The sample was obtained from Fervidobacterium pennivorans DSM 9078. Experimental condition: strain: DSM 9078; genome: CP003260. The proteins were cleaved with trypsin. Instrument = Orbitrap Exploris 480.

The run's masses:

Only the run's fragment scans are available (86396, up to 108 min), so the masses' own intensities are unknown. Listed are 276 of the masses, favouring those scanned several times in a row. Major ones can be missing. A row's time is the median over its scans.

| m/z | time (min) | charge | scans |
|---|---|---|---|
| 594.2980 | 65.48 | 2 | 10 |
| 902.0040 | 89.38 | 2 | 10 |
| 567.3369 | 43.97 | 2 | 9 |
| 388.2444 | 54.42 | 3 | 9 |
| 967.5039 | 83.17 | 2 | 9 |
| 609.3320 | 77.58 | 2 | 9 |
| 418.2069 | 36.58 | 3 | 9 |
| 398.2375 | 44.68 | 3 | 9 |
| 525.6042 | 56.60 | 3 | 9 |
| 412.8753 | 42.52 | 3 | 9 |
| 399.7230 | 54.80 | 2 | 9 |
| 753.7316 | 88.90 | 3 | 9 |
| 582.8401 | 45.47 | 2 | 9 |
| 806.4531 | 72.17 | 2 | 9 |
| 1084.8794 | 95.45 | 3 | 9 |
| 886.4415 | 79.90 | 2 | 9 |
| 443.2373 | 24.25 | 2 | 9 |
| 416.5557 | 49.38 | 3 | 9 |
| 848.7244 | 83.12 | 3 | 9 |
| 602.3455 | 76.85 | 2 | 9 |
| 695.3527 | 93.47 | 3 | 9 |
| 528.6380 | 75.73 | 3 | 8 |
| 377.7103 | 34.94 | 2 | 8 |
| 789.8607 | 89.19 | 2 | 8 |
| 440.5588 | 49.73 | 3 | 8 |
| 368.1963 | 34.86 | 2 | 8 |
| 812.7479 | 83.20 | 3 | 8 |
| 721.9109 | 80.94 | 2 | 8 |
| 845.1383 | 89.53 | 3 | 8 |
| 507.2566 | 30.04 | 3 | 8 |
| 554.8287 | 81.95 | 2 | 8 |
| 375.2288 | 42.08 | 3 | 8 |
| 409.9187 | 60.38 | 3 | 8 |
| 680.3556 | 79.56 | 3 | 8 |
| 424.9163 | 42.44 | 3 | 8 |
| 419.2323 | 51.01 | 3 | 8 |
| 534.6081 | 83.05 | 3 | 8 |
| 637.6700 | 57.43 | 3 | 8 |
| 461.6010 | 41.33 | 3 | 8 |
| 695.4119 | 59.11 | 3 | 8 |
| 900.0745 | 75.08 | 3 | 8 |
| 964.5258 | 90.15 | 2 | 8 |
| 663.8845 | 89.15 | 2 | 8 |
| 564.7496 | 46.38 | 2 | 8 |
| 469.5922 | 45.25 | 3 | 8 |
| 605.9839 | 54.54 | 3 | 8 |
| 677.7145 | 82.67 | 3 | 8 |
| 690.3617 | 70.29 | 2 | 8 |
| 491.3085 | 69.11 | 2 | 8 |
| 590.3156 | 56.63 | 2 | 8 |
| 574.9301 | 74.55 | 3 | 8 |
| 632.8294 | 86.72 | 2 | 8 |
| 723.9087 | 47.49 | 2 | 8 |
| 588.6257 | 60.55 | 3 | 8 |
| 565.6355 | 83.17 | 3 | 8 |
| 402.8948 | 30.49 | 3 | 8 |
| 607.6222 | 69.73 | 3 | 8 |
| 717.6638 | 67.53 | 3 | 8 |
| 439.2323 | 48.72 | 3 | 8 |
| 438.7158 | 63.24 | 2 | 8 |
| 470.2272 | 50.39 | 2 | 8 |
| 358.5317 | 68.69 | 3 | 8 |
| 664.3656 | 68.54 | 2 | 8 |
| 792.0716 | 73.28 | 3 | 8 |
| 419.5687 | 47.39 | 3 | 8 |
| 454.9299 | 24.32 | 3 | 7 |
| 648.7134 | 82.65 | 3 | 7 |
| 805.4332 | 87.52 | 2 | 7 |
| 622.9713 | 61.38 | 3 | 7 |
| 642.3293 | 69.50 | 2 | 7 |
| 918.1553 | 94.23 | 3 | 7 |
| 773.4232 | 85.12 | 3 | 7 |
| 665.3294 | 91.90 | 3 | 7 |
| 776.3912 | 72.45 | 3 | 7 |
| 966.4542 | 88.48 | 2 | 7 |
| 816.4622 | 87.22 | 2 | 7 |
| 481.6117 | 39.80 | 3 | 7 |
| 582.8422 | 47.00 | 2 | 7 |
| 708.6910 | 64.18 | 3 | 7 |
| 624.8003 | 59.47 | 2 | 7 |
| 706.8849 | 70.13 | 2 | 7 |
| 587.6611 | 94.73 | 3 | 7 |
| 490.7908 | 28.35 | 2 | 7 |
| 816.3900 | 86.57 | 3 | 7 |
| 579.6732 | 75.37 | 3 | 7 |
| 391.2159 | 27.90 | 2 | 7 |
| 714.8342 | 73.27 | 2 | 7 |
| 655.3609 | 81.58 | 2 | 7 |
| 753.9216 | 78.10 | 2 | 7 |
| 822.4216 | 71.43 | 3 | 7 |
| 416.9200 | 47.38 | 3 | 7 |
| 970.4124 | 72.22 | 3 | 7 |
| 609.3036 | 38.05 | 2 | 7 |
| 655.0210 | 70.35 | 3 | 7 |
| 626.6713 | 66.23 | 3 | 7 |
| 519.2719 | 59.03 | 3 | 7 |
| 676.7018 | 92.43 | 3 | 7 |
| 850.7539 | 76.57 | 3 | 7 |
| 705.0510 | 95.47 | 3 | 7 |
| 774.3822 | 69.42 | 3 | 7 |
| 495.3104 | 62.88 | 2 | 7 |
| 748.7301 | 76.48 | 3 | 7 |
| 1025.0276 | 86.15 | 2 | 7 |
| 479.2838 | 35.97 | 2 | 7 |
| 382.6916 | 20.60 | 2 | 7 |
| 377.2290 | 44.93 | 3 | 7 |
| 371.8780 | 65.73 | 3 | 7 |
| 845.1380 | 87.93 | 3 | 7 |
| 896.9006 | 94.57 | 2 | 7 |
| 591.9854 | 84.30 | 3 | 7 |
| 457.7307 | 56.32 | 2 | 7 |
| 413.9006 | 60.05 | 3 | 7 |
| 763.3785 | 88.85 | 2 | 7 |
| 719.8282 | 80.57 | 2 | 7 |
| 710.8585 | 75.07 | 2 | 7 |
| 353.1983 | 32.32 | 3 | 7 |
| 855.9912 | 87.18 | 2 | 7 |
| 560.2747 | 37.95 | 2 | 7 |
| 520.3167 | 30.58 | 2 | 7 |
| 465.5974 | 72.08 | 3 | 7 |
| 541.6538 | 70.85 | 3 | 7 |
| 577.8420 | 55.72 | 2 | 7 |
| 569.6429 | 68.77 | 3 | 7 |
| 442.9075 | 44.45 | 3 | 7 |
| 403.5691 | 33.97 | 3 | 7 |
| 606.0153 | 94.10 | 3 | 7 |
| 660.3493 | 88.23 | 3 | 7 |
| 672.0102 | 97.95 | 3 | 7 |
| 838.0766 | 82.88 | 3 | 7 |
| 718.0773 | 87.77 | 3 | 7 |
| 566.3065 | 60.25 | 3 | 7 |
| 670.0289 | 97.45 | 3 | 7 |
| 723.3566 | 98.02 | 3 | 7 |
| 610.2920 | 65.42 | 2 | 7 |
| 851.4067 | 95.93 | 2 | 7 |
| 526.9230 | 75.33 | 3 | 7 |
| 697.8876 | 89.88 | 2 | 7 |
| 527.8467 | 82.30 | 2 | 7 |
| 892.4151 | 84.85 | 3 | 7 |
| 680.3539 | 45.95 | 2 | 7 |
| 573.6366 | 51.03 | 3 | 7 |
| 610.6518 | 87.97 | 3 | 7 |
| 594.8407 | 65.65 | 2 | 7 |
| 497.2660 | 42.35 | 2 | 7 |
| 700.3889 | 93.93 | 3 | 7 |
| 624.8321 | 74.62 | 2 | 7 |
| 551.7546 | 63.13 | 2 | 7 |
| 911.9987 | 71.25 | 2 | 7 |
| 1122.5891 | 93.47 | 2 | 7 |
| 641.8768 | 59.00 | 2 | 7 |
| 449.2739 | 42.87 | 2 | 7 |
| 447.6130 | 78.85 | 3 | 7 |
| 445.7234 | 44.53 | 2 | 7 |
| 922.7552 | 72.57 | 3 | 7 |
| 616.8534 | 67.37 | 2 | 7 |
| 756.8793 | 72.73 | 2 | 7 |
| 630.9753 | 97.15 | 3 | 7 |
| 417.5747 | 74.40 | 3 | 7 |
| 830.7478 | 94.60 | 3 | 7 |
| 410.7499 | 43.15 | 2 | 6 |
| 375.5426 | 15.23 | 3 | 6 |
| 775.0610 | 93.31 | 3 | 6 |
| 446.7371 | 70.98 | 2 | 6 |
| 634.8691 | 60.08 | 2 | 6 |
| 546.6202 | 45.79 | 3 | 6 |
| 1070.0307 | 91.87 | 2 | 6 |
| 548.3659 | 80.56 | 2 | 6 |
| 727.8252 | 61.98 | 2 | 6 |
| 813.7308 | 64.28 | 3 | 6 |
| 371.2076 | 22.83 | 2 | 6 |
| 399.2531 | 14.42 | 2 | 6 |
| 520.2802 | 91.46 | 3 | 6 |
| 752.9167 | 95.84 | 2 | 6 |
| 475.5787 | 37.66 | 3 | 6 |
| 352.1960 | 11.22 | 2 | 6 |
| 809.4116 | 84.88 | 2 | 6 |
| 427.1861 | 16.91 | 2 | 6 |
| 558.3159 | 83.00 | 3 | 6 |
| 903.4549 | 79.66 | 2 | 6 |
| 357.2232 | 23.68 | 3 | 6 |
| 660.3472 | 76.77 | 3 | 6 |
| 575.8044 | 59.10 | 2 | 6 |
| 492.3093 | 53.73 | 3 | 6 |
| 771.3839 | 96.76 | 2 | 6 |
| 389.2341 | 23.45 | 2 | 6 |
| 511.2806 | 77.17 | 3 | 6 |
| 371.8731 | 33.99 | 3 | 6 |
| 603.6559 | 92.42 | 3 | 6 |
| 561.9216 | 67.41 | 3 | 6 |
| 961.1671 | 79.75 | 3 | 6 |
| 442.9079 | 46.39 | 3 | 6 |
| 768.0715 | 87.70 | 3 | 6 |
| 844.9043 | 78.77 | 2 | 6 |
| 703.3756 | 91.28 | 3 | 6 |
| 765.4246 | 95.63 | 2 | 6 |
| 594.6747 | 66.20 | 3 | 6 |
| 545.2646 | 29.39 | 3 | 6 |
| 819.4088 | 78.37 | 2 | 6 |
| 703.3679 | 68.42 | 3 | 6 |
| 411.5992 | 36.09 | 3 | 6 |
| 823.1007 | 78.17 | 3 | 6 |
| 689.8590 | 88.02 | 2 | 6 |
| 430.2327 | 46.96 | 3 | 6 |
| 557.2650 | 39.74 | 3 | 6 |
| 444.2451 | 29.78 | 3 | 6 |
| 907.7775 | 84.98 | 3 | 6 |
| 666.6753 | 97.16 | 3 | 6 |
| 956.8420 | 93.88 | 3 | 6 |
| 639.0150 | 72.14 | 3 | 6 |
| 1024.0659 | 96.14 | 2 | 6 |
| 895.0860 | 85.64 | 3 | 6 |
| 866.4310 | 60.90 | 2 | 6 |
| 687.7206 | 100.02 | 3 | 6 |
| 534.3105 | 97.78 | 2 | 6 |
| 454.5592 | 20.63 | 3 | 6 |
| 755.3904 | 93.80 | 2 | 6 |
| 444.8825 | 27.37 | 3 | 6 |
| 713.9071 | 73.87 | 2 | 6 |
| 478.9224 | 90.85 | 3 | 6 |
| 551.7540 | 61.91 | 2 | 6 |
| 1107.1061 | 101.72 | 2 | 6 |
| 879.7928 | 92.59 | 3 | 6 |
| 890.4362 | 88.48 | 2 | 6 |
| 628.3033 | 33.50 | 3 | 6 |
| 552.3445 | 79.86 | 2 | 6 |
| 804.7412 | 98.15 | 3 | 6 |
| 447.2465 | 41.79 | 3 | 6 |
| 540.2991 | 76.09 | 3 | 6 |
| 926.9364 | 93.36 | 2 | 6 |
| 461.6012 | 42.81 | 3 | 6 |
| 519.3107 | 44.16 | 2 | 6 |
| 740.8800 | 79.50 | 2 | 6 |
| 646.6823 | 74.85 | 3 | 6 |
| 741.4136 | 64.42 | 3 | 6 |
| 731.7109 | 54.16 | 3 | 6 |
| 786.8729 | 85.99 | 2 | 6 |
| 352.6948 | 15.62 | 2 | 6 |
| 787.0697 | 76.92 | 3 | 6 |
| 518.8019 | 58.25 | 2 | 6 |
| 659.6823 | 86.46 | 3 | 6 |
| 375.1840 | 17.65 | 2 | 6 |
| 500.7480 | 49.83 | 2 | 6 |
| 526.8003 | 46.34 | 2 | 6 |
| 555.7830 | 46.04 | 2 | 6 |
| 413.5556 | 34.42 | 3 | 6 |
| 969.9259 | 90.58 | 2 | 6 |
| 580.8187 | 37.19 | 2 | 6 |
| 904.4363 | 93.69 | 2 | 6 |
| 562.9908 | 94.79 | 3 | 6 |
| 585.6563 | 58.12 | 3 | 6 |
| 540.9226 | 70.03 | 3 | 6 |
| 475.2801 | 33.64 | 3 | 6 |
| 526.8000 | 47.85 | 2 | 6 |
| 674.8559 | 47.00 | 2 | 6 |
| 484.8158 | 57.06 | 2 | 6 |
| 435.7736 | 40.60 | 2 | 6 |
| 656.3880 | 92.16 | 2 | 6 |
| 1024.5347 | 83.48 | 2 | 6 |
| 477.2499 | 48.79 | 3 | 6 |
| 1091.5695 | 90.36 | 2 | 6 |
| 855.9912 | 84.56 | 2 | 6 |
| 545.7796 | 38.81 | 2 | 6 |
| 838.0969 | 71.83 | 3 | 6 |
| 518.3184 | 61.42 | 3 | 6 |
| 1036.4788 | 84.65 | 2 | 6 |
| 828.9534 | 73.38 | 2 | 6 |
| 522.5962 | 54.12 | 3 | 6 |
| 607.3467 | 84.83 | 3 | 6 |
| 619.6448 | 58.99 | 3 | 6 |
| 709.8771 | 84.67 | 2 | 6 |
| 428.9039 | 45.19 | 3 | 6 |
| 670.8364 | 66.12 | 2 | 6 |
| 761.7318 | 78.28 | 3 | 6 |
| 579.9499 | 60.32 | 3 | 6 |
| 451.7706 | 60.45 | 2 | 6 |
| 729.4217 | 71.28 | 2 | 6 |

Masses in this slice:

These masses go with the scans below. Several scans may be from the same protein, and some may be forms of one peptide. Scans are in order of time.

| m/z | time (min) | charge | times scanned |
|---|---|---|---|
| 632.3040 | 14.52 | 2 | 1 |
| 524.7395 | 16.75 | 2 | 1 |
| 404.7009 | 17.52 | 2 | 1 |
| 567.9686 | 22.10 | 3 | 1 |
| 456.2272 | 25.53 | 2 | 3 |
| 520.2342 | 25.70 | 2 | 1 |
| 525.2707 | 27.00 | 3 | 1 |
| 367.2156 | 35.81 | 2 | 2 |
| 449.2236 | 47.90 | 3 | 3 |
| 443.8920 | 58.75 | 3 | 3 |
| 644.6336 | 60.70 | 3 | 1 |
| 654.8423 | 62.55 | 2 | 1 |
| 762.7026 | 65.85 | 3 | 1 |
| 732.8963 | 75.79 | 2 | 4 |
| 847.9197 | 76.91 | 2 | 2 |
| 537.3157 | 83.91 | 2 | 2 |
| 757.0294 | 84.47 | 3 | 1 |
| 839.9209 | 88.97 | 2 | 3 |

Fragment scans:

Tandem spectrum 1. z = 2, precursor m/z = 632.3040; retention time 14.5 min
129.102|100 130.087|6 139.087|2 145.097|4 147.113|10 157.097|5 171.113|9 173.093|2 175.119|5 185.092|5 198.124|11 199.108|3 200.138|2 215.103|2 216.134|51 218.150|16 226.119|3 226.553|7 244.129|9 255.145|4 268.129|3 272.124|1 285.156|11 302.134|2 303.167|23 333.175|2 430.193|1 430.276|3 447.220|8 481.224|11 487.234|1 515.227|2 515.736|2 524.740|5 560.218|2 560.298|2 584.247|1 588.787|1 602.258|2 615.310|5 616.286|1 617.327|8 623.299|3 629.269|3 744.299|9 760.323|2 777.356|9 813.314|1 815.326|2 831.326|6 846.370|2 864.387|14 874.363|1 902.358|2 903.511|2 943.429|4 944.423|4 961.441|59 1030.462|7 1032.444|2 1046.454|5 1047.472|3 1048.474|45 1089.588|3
What each peak is:
129.102	y1-H2O
130.087	y1-NH3
147.113	y1
157.097	internal-SP-CO
171.113	internal-GL
185.092	internal-SP
198.124	b2-H2O
199.108	b2-NH3
200.138	y2-H2O
216.134	b2
218.150	y2
272.124	internal-SPS
285.156	b3-H2O
303.167	b3
333.175	y3
430.193	y4-NH3
447.220	y4
481.224	y9++
515.227	internal-PSC(cam)GL
515.736	y10-H2O++
524.740	y10++
560.298	y5
588.787	y11++
617.327	y6
623.299	p-H2O++
629.269	b6-H2O
760.323	y7-NH3
777.356	y7
846.370	y8-H2O
864.387	y8
943.429	y9-H2O
944.423	y9-NH3
961.441	y9
1030.462	y10-H2O
1046.454	b10
1048.474	y10
ID: SKSPSC(cam)GLNDAK
Estimated confidence: 99%
Close rivals: nothing close
Protein: DUF1722 domain-containing protein (Ferpe_1642, H9UDV7)

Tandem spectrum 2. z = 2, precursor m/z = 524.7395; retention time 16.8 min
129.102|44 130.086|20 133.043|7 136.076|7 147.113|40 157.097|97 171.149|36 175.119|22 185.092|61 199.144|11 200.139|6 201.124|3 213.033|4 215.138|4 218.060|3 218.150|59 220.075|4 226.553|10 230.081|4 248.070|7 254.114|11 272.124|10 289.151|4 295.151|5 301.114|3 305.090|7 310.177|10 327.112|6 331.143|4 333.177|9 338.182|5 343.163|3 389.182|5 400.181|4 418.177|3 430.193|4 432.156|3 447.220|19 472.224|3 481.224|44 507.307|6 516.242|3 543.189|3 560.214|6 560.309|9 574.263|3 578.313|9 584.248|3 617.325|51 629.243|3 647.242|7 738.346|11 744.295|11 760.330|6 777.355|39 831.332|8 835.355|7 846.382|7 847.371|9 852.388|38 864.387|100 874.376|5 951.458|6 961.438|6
Against scan 1, the neutral mass is about 215.13 Da lighter. Shared peaks include that scan's y3, y4, y5, y6, y7, y8, y9 and y9++. Shifted by that mass: that scan's b10 to 831.332 (b8 here).
What each peak is:
129.102	y1-H2O
130.086	y1-NH3
133.043	C(cam) immonium
147.113	y1
157.097	a2
185.092	b2
200.139	y2-H2O
201.124	y2-NH3
218.060	internal-C(cam)G
218.150	y2
220.075	internal-SC(cam)-CO
248.070	internal-SC(cam)
254.114	b3-H2O
272.124	b3
301.114	internal-NDA
305.090	internal-SC(cam)G
331.143	internal-C(cam)GL
333.177	y3
343.163	internal-LND
389.182	y7++
400.181	internal-GLND
418.177	internal-SC(cam)GL
430.193	y4-NH3
432.156	b4
447.220	y4
481.224	y9++
560.309	y5
584.248	b6-H2O
617.325	y6
760.330	y7-NH3
777.355	y7
831.332	b8
846.382	y8-H2O
864.387	y8
961.438	y9
ID: SPSC(cam)GLNDAK
Estimated confidence: 99%
Close rivals: nothing close
Protein: DUF1722 domain-containing protein (Ferpe_1642, H9UDV7)

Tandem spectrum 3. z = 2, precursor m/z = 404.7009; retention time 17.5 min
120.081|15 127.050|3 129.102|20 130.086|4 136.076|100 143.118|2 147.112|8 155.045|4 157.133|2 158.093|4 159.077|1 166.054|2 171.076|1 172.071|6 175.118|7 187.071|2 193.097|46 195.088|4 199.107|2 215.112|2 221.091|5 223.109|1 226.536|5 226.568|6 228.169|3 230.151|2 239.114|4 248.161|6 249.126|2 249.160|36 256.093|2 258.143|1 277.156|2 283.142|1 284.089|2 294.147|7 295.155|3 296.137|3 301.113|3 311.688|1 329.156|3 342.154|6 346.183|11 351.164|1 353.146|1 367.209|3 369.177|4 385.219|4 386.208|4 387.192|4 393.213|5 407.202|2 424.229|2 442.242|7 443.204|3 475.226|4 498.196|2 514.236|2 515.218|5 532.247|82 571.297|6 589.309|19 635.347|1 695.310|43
What each peak is:
136.076	Y immonium
158.093	y1-NH3
159.077	internal-GE-CO
172.071	internal-NG
175.118	y1
187.071	internal-GE
193.097	internal-YG-CO
215.112	y2-NH3
221.091	internal-YG
249.160	a2
277.156	b2
301.113	internal-GEN
329.156	y3-NH3
346.183	y3
475.226	y4
514.236	y5-H2O
515.218	y5-NH3
532.247	y5
695.310	y6
ID: LYGENGR
Estimated confidence: 95%
Close rivals: nothing close
Protein: DUF1722 domain-containing protein (Ferpe_1642, H9UDV7)

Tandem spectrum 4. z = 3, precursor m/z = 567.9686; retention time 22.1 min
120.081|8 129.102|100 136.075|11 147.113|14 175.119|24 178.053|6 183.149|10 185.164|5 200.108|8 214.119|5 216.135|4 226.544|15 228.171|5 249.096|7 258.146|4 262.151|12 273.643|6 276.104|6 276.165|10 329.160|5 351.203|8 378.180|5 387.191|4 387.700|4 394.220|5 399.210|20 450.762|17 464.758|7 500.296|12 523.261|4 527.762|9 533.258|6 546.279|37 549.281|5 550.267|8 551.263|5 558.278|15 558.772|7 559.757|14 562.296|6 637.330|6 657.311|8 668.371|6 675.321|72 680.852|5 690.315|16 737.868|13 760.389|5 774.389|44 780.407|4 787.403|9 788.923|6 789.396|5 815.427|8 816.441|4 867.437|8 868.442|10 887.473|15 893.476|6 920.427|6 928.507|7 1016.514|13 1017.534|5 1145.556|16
What each peak is:
120.081	F immonium
175.119	y1
200.108	y3++
214.119	internal-VN
216.135	internal-SK
228.171	b2
258.146	internal-KE
262.151	y2
273.643	y4++
329.160	y5-H2O++
387.700	y6++
399.210	y3
464.758	b8++
546.279	y4
562.296	p-NH3+++
637.330	y10++
657.311	y5-H2O
668.371	b6-H2O
675.321	y5
680.852	y11++
737.868	y12++
774.389	y6
787.403	y13++
815.427	b7
887.473	y7
928.507	b8
1016.514	y8
1145.556	y9
ID: KVNSKEELVEFHSR
Estimated confidence: 99%
Close rivals: nothing close
Protein: DUF1722 domain-containing protein (Ferpe_1642, H9UDV7)

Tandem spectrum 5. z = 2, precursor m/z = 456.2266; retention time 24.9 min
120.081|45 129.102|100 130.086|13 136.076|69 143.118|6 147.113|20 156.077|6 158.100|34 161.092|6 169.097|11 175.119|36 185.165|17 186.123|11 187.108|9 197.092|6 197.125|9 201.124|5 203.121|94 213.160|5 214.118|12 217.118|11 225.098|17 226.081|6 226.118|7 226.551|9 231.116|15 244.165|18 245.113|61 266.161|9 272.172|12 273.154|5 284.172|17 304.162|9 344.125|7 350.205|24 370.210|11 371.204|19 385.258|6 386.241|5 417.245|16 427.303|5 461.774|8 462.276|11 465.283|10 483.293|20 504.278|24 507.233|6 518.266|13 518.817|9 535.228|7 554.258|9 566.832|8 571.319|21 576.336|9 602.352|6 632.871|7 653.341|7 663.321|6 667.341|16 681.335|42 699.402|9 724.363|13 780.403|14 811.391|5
What each peak is:
120.081	F immonium
129.102	y1-H2O
130.086	y1-NH3
136.076	Y immonium
147.113	y1
203.121	a2
231.116	b2
266.161	y2-H2O
284.172	y2
371.204	y3
535.228	internal-YFSH
663.321	y5-H2O
681.335	y5
780.403	y6
ID: MVYFSHK
Estimated confidence: 99%
Close rivals: nothing close
Protein: DUF1722 domain-containing protein (Ferpe_1642, H9UDV7)
Probably co-isolated: TSGLESYR (2+, m/z 456.72): y1 175.119, y4 554.258, y5 667.341, y6 724.363, y7 811.391

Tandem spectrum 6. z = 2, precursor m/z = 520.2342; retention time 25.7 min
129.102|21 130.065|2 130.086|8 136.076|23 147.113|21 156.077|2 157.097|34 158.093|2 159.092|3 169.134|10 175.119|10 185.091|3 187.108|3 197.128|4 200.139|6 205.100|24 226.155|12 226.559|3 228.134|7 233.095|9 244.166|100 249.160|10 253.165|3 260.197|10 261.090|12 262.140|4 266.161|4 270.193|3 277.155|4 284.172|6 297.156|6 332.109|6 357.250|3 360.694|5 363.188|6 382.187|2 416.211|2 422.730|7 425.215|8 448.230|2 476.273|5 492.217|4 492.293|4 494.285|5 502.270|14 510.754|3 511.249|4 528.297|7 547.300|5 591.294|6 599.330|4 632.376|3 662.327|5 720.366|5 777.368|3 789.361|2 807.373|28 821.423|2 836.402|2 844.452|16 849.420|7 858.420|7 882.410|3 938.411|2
What each peak is:
129.102	y1-H2O
130.086	y1-NH3
147.113	y1
205.100	a2
233.095	b2
262.140	y2
332.109	internal-SED
363.188	y3
476.273	y4
591.294	y5
789.361	y7-H2O
807.373	y7
938.411	y8
ID: TMSEDLTDK
Estimated confidence: 99%
Close rivals: nothing close
Protein: DUF1722 domain-containing protein (Ferpe_1642, H9UDV7)
Probably co-isolated: YGRDVWSR (2+, m/z 519.76): y1 175.119, y3 448.230, b4 492.217, y4 547.300, y5 662.327, b6 777.368

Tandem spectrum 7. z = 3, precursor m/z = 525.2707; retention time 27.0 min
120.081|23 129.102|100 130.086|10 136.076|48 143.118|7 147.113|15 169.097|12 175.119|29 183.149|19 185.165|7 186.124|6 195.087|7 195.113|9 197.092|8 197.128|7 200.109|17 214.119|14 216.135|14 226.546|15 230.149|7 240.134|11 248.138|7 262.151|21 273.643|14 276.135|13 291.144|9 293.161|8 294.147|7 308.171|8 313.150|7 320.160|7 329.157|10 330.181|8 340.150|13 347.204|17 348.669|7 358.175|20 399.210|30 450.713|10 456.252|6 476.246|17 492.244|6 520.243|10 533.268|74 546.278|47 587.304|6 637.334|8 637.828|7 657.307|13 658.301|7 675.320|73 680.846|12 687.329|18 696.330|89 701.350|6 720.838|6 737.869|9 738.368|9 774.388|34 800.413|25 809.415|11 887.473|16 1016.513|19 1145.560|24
Against scan 4, this peptide measures about 128.09 Da lighter. Shared peaks include that scan's y5, y6, y7, y8, y9, y10++, y11++ and y12++. Shifted by that mass: scan 4's b7 to 687.329 (b6 here), b8 to 800.413 (b7 here).
What each peak is:
120.081	F immonium
175.119	y1
186.124	a2
197.092	b2-NH3
200.109	y3++
214.119	b2
216.135	internal-SK
262.151	y2
273.643	y4++
329.157	y5-H2O++
399.210	y3
492.244	y12+++
546.278	y4
637.334	y10++
657.307	y5-H2O
658.301	y5-NH3
675.320	y5
680.846	y11++
687.329	b6
737.869	y12++
738.368	y12++ M+1
774.388	y6
800.413	b7
887.473	y7
1016.513	y8
1145.560	y9
ID: VNSKEELVEFHSR
Estimated confidence: 99%
Close rivals: nothing close
Protein: DUF1722 domain-containing protein (Ferpe_1642, H9UDV7)

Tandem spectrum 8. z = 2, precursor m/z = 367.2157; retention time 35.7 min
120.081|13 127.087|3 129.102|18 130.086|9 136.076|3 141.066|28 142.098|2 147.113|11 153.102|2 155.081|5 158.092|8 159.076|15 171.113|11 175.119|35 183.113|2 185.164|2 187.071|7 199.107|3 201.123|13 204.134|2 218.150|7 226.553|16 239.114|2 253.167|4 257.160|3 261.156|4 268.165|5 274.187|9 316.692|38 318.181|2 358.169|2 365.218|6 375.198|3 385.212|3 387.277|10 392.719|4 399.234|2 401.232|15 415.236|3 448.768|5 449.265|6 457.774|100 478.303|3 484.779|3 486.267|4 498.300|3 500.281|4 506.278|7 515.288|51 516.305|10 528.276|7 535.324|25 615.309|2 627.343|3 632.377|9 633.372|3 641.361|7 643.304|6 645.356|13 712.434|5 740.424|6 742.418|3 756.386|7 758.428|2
What each peak is:
120.081	F immonium
129.102	y1-H2O
130.086	y1-NH3
147.113	y1
171.113	a2
199.107	b2
201.123	y2-NH3
218.150	y2
268.165	y5++
316.692	y6++
318.181	internal-GLF
365.218	y3
415.236	internal-PGLF
478.303	y4
486.267	internal-PGLFA
535.324	y5
632.377	y6
ID: TPGLFAK
Estimated confidence: 99%
Close rivals: nothing close
Protein: DUF1722 domain-containing protein (Ferpe_1642, H9UDV7)

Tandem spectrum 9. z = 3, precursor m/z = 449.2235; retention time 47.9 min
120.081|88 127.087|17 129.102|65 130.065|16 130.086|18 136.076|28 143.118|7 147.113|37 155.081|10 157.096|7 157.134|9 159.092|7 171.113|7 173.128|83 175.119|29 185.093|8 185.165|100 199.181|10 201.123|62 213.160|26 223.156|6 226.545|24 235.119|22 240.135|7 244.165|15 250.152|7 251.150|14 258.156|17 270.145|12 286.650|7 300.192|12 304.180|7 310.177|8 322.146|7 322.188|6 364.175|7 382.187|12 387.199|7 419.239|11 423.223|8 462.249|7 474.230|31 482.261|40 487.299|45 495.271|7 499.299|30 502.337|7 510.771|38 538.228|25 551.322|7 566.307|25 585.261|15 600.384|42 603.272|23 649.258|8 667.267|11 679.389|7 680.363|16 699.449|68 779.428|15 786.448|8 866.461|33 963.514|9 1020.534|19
What each peak is:
120.081	F immonium
175.119	y1
258.156	y2-CH4SO
364.175	b3-H2O
382.187	b3
387.199	y3-CH4SO
474.230	y8-NH3++
495.271	b4
538.228	y4
566.307	b5
603.272	y5-CH4SO
649.258	y5-H2O
667.267	y5
679.389	b6
ID: FPHLAIESEM(ox)R
Estimated confidence: 99%
Close rivals: nothing close
Protein: DUF1722 domain-containing protein (Ferpe_1642, H9UDV7)
Probably co-isolated: VILGPSVEKFEK (3+, m/z 449.26): y1 147.113, b2 213.160, y3 423.223, y5 680.363, y6 779.428, y7 866.461, y8 963.514, y9 1020.534

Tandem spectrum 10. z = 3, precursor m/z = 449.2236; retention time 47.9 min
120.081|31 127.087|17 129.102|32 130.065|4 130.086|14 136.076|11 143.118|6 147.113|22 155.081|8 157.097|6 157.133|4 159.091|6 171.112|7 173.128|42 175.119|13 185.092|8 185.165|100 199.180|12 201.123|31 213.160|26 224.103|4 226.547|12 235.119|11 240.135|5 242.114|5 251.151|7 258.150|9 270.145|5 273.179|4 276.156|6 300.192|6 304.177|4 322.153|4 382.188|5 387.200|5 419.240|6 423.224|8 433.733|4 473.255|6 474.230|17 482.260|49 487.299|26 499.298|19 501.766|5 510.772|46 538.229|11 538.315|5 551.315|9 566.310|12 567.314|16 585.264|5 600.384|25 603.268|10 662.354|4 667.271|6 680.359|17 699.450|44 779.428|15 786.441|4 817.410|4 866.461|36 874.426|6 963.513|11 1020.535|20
The same precursor as scan 9 and at about the same time. Recurring here: scan 9's b3, b5, y1, y4 and y5.
What each peak is:
120.081	F immonium
175.119	y1
322.153	y2
382.188	b3
387.200	y3-CH4SO
474.230	y8-NH3++
538.229	y4
538.315	a5
566.310	b5
603.268	y5-CH4SO
667.271	y5
ID: FPHLAIESEM(ox)R
Estimated confidence: 90%
Close rivals: nothing close
Protein: DUF1722 domain-containing protein (Ferpe_1642, H9UDV7)
Probably co-isolated: VILGPSVEKFEK (3+, m/z 449.26): y1 147.113, b2 213.160, y2 276.156, y3 423.224, y4 551.315, y5 680.359, y6 779.428, y7 866.461, y8 963.513, y9 1020.535

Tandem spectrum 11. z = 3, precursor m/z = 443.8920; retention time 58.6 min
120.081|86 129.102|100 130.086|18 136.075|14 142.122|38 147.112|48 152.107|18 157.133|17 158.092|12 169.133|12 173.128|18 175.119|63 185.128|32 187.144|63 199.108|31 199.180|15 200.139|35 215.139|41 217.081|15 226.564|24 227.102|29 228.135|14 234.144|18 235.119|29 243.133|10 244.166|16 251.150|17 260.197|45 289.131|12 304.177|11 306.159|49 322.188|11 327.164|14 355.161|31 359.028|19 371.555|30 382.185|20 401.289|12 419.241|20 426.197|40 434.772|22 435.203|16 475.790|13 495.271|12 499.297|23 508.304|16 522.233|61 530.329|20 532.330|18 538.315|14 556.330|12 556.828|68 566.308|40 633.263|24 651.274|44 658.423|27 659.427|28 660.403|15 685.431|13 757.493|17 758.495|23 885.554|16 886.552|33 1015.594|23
Compared with scan 9, this peptide measures about 15.99 Da lighter. Shared peaks include that scan's b3, b4, b5 and y1. Shifted by that mass: scan 9's y4 to 522.233, y5 to 651.274.
What each peak is:
120.081	F immonium
158.092	y1-NH3
175.119	y1
289.131	y2-NH3
306.159	y2
322.188	internal-HLA
382.185	b3
419.241	internal-PHLA
435.203	y3
495.271	b4
522.233	y4
538.315	a5
566.308	b5
633.263	y5-H2O
651.274	y5
ID: FPHLAIESEMR
Estimated confidence: 99%
Close rivals: nothing close
Protein: DUF1722 domain-containing protein (Ferpe_1642, H9UDV7)
Probably co-isolated: LTPEQVKEILR (3+, m/z 442.60): b2 215.139, y3 401.289, y4 530.329, y5 658.423, y6 757.493, y7 885.554

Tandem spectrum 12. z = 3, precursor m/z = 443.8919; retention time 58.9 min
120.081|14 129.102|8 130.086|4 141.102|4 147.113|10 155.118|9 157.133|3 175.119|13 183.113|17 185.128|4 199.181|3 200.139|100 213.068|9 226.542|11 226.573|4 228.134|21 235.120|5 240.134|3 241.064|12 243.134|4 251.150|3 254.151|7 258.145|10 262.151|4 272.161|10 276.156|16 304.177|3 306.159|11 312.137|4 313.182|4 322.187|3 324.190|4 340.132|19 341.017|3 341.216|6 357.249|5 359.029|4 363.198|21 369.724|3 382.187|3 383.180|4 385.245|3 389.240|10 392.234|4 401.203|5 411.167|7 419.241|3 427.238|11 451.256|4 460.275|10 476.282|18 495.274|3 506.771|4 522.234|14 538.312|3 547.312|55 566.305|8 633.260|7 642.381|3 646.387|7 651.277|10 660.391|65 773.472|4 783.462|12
The same precursor as scan 11 and at about the same time. The peaks in common include scan 11's b3, b4, b5, y1, y2, y4 and y5.
What each peak is:
120.081	F immonium
175.119	y1
306.159	y2
382.187	b3
495.274	b4
522.234	y4
538.312	a5
566.305	b5
633.260	y5-H2O
651.277	y5
ID: FPHLAIESEMR
Estimated confidence: 90%
Close rivals: nothing close
Protein: DUF1722 domain-containing protein (Ferpe_1642, H9UDV7)
Probably co-isolated: NLLSAIEK (2+, m/z 444.26): y1 147.113, b2 228.134, y2 276.156, b3 341.216, y3 389.240, y4 460.275, y5 547.312, y6 660.391, y7 773.472

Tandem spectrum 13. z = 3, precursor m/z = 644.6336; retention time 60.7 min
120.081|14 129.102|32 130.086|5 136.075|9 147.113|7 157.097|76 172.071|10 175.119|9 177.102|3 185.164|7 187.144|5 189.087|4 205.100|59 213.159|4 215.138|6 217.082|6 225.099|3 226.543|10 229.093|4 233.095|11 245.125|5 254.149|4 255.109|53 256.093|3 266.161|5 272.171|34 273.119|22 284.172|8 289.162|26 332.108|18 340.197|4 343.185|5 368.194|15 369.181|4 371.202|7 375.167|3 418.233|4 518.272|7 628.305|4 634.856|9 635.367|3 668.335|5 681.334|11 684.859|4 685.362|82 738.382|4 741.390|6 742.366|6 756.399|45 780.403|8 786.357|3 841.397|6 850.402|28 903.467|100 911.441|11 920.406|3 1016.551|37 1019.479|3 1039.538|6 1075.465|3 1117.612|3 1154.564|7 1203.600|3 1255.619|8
Against scan 6, the neutral mass is about 892.43 Da heavier. Shared peaks include scan 6's b2 and y1. Moved by the same mass: that scan's y2 to 1154.564 (y9 here), y3 to 1255.619 (y10 here).
What each peak is:
120.081	F immonium
129.102	y1-H2O
130.086	y1-NH3
136.075	Y immonium
147.113	y1
177.102	y3-H2O++
205.100	a2
233.095	b2
266.161	y2-H2O
284.172	y2
332.108	internal-SED
371.202	y3
375.167	internal-DKM
518.272	y4
628.305	y10++
681.334	y5
742.366	y12++
780.403	y6
841.397	y14-H2O++
850.402	y14++
911.441	y7
1039.538	y8
1154.564	y9
1255.619	y10
ID: TMSEDLTDKMVYFSHK
Estimated confidence: 99%
Close rivals: nothing close
Protein: DUF1722 domain-containing protein (Ferpe_1642, H9UDV7)
Probably co-isolated: NGTIFAPALDNR (2+, m/z 644.84): b2 172.071, y1 175.119, b3 273.119, y2 289.162, y6 685.362, y7 756.399, y8 903.467, y9 1016.551

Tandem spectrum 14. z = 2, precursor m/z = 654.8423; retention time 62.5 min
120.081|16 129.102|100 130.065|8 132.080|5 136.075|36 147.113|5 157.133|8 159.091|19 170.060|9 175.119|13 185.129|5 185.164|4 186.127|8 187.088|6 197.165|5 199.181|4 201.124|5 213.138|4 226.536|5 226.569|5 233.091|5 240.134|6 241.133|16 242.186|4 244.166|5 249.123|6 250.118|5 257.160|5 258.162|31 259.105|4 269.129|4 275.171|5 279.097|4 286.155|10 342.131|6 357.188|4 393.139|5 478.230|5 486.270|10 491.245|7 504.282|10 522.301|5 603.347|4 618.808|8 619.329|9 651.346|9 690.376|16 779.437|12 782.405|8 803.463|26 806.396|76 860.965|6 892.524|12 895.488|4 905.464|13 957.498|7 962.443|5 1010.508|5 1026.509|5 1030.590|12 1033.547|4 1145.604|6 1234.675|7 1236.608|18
What each peak is:
136.075	Y immonium
175.119	y1
257.160	y2-NH3
279.097	b2
393.139	b4
603.347	y5
690.376	y6
803.463	y7
1030.590	y10
1145.604	y11
ID: YDGGIISSEIVR
Estimated confidence: 99%
Close rivals: nothing close
Protein: DUF1722 domain-containing protein (Ferpe_1642, H9UDV7)
Probably co-isolated: WVALSGNPEDIYKTDQK (3+, m/z 655.33): y1 147.113, y2 275.171, b2 286.155, b3 357.188, y4 491.245, y6 782.405, y7 895.488, y8 1010.508, y10 1236.608

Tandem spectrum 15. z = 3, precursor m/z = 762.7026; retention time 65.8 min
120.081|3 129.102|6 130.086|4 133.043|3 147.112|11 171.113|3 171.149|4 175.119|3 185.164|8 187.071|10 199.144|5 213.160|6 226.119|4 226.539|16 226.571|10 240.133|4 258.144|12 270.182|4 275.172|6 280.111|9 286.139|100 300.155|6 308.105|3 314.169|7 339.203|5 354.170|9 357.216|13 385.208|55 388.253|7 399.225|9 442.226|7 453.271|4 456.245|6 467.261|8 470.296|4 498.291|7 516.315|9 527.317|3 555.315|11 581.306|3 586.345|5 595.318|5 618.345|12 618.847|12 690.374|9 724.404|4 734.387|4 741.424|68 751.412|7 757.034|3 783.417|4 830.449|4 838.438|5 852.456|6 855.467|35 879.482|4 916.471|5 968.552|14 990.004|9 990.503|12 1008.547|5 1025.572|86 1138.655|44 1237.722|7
What each peak is:
120.081	F immonium
133.043	a1
175.119	y1
280.111	a2
308.105	b2
516.315	y4
690.374	y6
757.034	p-NH3+++
783.417	y14++
916.471	y16++
990.004	y17++
990.503	y17++ M+1
ID: C(cam)FFEHTRYDGGIISSEIVR
Estimated confidence: 65%
Close rivals: nothing close
Protein: DUF1722 domain-containing protein (Ferpe_1642, H9UDV7), if the peptide is right
Probably co-isolated: ADVVIGLNPQQLQK (2+, m/z 761.93): y1 147.112, b2 187.071, y2 275.172, b3 286.139, b4 385.208, y3 388.253, b5 498.291, b6 555.315, y6 741.424, y7 855.467, y8 968.552, y9 1025.572, y10 1138.655, y11 1237.722

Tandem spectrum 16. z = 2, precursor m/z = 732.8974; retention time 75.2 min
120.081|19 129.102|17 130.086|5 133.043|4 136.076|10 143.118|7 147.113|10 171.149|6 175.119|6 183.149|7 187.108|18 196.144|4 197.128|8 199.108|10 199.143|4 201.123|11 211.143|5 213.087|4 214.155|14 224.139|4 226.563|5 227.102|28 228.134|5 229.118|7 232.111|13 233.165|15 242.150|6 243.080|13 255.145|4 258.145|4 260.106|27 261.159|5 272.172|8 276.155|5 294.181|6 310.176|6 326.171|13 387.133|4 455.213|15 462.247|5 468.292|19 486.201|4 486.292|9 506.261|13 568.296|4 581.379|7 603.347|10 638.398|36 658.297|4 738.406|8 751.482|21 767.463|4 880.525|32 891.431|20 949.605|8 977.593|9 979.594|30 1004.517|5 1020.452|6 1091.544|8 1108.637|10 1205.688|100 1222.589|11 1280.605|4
What each peak is:
133.043	C(cam) immonium
175.119	y1
183.149	internal-LP-CO
197.128	internal-PV
199.108	internal-PE-CO
201.123	internal-EV-CO
211.143	internal-LP
227.102	internal-PE
229.118	internal-EV
232.111	a2
255.145	y2-NH3
260.106	b2
272.172	y2
294.181	internal-PVP
326.171	internal-PEV
387.133	internal-C(cam)PE
455.213	internal-PEVE
468.292	y4
486.201	b4
568.296	internal-PEVEI
581.379	y5
603.347	y11++
638.398	y6
751.482	y7
880.525	y8
979.594	y9
1108.637	y10
1205.688	y11
ID: VC(cam)PEVEIGLPVPR
Estimated confidence: 99%
Close rivals: nothing close
Protein: DUF1722 domain-containing protein (Ferpe_1642, H9UDV7)
Probably co-isolated: QIMSIGASVDWTR (2+, m/z 732.37): b2 242.150, y3 462.247, y8 891.431, y9 1004.517, y10 1091.544, y11 1222.589

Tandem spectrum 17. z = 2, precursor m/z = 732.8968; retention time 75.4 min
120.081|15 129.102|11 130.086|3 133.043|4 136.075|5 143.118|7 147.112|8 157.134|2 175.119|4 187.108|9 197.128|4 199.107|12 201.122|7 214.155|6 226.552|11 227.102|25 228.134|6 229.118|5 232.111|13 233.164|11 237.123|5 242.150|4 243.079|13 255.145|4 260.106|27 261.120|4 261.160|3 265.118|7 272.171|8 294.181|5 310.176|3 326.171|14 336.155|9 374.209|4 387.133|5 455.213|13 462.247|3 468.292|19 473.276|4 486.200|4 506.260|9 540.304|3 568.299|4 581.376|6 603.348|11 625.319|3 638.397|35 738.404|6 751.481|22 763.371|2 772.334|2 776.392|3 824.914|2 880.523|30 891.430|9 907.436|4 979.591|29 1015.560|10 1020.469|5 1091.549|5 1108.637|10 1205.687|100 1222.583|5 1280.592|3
The same precursor as scan 16 and at about the same time. The peaks in common include scan 16's y5, y6, y7, y8, y9, y10, y11 and y11++.
What each peak is:
133.043	C(cam) immonium
175.119	y1
197.128	internal-PV
199.107	internal-PE-CO
201.122	internal-EV-CO
227.102	internal-PE
229.118	internal-EV
232.111	a2
255.145	y2-NH3
260.106	b2
272.171	y2
294.181	internal-PVP
326.171	internal-PEV
387.133	internal-C(cam)PE
455.213	internal-PEVE
468.292	y4
486.200	b4
568.299	internal-PEVEI
581.376	y5
603.348	y11++
625.319	internal-PEVEIG
638.397	y6
751.481	y7
880.523	y8
979.591	y9
1108.637	y10
1205.687	y11
ID: VC(cam)PEVEIGLPVPR
Estimated confidence: 99%
Close rivals: nothing close
Protein: DUF1722 domain-containing protein (Ferpe_1642, H9UDV7)
Probably co-isolated: QIMSIGASVDWTR (2+, m/z 732.37): b2 242.150, y3 462.247, y6 763.371, y8 891.430, y10 1091.549, y11 1222.583

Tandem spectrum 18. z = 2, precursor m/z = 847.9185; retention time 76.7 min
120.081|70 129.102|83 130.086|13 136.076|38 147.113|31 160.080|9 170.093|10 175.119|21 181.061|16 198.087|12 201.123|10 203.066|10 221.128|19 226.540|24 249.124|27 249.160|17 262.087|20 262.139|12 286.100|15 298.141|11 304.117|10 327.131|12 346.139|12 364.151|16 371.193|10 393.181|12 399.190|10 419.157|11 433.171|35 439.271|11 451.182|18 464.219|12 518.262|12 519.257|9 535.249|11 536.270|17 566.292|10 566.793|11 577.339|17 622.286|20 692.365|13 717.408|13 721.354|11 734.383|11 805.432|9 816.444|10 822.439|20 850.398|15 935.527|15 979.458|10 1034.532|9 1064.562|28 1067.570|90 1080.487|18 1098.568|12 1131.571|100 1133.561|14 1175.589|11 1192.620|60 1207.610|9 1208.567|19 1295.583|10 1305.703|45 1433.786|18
What each peak is:
120.081	F immonium
129.102	y1-H2O
130.086	y1-NH3
147.113	y1
221.128	a2
249.124	b2
304.117	internal-TDS
327.131	internal-PND
346.139	b3-H2O
364.151	b3
433.171	b4-H2O
451.182	b4
566.292	y10++
566.793	y10++ M+1
577.339	y5
692.365	y6
1067.570	y10-CH4SO
1131.571	y10
ID: FTDSLPNDIDGM(ox)ILK
Estimated confidence: 99%
Close rivals: nothing close
Protein: DUF1722 domain-containing protein (Ferpe_1642, H9UDV7)

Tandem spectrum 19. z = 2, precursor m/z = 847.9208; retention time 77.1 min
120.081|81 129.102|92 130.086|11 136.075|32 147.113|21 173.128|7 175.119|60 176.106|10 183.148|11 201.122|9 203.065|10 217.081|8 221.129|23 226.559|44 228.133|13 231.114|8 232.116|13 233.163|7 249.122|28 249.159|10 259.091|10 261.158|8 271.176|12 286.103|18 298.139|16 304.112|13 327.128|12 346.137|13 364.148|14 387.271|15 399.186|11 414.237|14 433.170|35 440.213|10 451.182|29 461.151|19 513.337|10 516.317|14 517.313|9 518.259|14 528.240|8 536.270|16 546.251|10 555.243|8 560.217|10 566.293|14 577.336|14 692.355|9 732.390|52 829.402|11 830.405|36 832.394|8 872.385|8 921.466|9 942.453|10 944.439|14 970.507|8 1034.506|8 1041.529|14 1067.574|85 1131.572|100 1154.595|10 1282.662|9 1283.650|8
The same precursor as scan 18 and at about the same time. The peaks in common include that scan's b2, b3, b4, y1, y5, y6, y10 and y10++.
What each peak is:
120.081	F immonium
129.102	y1-H2O
130.086	y1-NH3
147.113	y1
221.129	a2
231.114	b2-H2O
249.122	b2
286.103	internal-TDS-H2O
304.112	internal-TDS
327.128	internal-PND
346.137	b3-H2O
364.148	b3
433.170	b4-H2O
440.213	internal-LPND
451.182	b4
513.337	y5-CH4SO
546.251	b5-H2O
555.243	internal-PNDID
566.293	y10++
577.336	y5
692.355	y6
872.385	b8-H2O
1034.506	y9
1067.574	y10-CH4SO
1131.572	y10
ID: FTDSLPNDIDGM(ox)ILK
Estimated confidence: 99%
Close rivals: nothing close
Protein: DUF1722 domain-containing protein (Ferpe_1642, H9UDV7)

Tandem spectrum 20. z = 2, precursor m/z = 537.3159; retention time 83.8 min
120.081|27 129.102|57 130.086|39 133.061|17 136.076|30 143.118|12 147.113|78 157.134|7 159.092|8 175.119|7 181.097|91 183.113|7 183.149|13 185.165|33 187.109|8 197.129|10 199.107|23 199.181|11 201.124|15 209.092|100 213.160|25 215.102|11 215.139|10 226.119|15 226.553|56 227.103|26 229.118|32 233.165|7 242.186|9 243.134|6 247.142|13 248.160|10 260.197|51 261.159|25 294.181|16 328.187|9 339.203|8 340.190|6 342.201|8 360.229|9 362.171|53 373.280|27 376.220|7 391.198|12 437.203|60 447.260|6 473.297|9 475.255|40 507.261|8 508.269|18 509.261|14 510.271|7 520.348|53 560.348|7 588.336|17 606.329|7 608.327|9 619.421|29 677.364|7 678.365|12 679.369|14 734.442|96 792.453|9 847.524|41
What each peak is:
120.081	F immonium
129.102	y1-H2O
130.086	y1-NH3
147.113	y1
187.109	internal-DV-CO
199.107	a2
201.124	internal-ID-CO
209.092	b2-H2O
215.102	internal-DV
227.103	b2
229.118	internal-ID
233.165	internal-FL-CO
242.186	y2-H2O
247.142	internal-VF
260.197	y2
261.159	internal-FL
328.187	internal-IDV
340.190	b3
360.229	internal-VFL
362.171	internal-DVF
373.280	y3
437.203	b4-H2O
475.255	internal-IDVF
520.348	y4
619.421	y5
734.442	y6
847.524	y7
ID: EPIDVFLIK
Estimated confidence: 99%
Close rivals: nothing close
Protein: DUF1722 domain-containing protein (Ferpe_1642, H9UDV7)

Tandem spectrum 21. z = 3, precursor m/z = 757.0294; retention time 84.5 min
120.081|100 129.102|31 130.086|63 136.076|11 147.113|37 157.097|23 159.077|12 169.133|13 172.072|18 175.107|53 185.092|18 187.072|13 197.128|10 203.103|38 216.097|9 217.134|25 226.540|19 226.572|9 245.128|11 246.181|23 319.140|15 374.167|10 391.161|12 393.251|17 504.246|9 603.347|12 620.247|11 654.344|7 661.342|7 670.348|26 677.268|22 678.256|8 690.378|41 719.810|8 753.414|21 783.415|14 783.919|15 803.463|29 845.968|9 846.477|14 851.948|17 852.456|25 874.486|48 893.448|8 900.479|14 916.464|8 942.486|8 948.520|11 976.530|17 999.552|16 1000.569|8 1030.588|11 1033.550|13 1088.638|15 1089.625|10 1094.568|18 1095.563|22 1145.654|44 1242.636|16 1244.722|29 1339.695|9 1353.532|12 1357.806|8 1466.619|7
What each peak is:
120.081	F immonium
136.076	Y immonium
603.347	y5
620.247	b9++
677.268	b11++
690.378	y6
783.415	y14++
783.919	y14++ M+1
803.463	y7
851.948	y15++
852.456	y15++ M+1
916.464	y16++
1030.588	y10
1353.532	b11
1466.619	b12
ID: C(pyrocam)FFEHTRYDGGIISSEIVR
Estimated confidence: 40%
Close rivals: nothing close
Protein: DUF1722 domain-containing protein (Ferpe_1642, H9UDV7), if the peptide is right

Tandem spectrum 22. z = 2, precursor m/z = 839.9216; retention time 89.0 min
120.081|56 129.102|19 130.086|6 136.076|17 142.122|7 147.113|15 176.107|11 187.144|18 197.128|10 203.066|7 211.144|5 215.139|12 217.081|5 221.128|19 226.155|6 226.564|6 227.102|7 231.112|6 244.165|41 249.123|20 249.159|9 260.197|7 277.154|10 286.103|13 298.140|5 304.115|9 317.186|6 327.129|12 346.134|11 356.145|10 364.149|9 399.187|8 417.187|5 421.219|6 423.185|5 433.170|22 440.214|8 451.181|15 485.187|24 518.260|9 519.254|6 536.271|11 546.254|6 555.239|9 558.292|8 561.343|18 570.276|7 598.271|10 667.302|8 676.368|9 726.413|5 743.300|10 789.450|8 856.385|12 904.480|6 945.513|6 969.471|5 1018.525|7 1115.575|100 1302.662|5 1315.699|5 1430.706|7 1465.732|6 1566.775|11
Compared with scan 18, this peptide measures about 15.99 Da lighter. Shared peaks include that scan's b2, b3, b4 and y1. Moved by the same mass, divided by the ion's charge: that scan's y5 to 561.343, y6 to 676.368, y10 to 1115.575, y10++ to 558.292.
What each peak is:
120.081	F immonium
129.102	y1-H2O
130.086	y1-NH3
147.113	y1
203.066	internal-DS
211.144	internal-LP
217.081	internal-TD
221.128	a2
231.112	b2-H2O
249.123	b2
260.197	y2
286.103	internal-TDS-H2O
304.115	internal-TDS
327.129	internal-PND
364.149	b3
423.185	a4
433.170	b4-H2O
440.214	internal-LPND
451.181	b4
546.254	b5-H2O
555.239	internal-PNDID
558.292	y10++
561.343	y5
676.368	y6
789.450	y7
904.480	y8
1018.525	y9
1115.575	y10
1315.699	y12
1430.706	y13
ID: FTDSLPNDIDGMILK
Estimated confidence: 99%
Close rivals: nothing close
Protein: DUF1722 domain-containing protein (Ferpe_1642, H9UDV7)

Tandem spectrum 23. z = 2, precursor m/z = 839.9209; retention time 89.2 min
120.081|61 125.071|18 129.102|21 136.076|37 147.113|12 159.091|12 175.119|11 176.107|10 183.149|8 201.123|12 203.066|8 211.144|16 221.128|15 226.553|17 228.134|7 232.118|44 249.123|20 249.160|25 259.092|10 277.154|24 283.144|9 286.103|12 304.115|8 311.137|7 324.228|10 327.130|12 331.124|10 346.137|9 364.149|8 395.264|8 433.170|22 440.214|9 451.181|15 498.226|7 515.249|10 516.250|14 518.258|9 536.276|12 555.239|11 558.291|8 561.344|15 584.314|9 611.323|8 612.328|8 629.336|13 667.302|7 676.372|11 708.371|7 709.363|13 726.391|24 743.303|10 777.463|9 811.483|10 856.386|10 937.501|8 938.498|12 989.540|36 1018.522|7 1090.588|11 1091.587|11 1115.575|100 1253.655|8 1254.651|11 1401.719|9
Same precursor as scan 22 and at about the same time. Shared peaks include that scan's b3, b4, y1, y5, y6, y9, y10 and y10++.
What each peak is:
120.081	F immonium
129.102	y1-H2O
147.113	y1
221.128	a2
249.123	b2
286.103	internal-TDS-H2O
304.115	internal-TDS
327.130	internal-PND
346.137	b3-H2O
364.149	b3
433.170	b4-H2O
440.214	internal-LPND
451.181	b4
555.239	internal-PNDID
558.291	y10++
561.344	y5
676.372	y6
1018.522	y9
1115.575	y10
ID: FTDSLPNDIDGMILK
Estimated confidence: 99%
Close rivals: nothing close
Protein: DUF1722 domain-containing protein (Ferpe_1642, H9UDV7)
Probably co-isolated: LYFYTPDIVVYQR (2+, m/z 838.94): y1 175.119, b2 277.154, y6 777.463, y8 989.540, y9 1090.588, y10 1253.655

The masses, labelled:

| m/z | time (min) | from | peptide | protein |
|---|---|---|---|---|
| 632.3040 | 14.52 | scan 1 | SKSPSC(cam)GLNDAK | DUF1722 domain-containing protein (H9UDV7) |
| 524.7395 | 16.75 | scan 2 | SPSC(cam)GLNDAK | DUF1722 domain-containing protein (H9UDV7) |
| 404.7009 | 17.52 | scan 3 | LYGENGR | DUF1722 domain-containing protein (H9UDV7) |
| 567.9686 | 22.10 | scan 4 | KVNSKEELVEFHSR | DUF1722 domain-containing protein (H9UDV7) |
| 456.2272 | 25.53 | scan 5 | MVYFSHK | DUF1722 domain-containing protein (H9UDV7) |
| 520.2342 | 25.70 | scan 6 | TMSEDLTDK | DUF1722 domain-containing protein (H9UDV7) |
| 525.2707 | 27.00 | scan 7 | VNSKEELVEFHSR | DUF1722 domain-containing protein (H9UDV7) |
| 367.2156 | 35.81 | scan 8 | TPGLFAK | DUF1722 domain-containing protein (H9UDV7) |
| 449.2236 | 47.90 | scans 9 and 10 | FPHLAIESEM(ox)R | DUF1722 domain-containing protein (H9UDV7) |
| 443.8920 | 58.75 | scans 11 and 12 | FPHLAIESEMR | DUF1722 domain-containing protein (H9UDV7) |
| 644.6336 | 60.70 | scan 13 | TMSEDLTDKMVYFSHK | DUF1722 domain-containing protein (H9UDV7) |
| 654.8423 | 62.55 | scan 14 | YDGGIISSEIVR | DUF1722 domain-containing protein (H9UDV7) |
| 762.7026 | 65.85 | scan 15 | C(cam)FFEHTRYDGGIISSEIVR (uncertain) | DUF1722 domain-containing protein (H9UDV7), if the peptide is right |
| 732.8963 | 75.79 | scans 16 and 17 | VC(cam)PEVEIGLPVPR | DUF1722 domain-containing protein (H9UDV7) |
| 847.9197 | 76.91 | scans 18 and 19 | FTDSLPNDIDGM(ox)ILK | DUF1722 domain-containing protein (H9UDV7) |
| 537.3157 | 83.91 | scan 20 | EPIDVFLIK | DUF1722 domain-containing protein (H9UDV7) |
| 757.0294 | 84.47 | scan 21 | C(pyrocam)FFEHTRYDGGIISSEIVR (only a guess) | DUF1722 domain-containing protein (H9UDV7), if the peptide is right |
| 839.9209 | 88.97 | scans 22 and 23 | FTDSLPNDIDGMILK | DUF1722 domain-containing protein (H9UDV7) |

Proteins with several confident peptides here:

- Scans 1, 2, 3, 4, 5, 6, 7, 8, 9, 10, 11, 12, 13, 14, 16, 17, 18, 19, 20, 22 and 23: 14 peptides of DUF1722 domain-containing protein (Ferpe_1642, H9UDV7). These scans cover residues 22-33, 44-65, 74-123, 128-134, 140-150 and 172-185 of its 316 residues. Scans 15 and 21 may belong here too.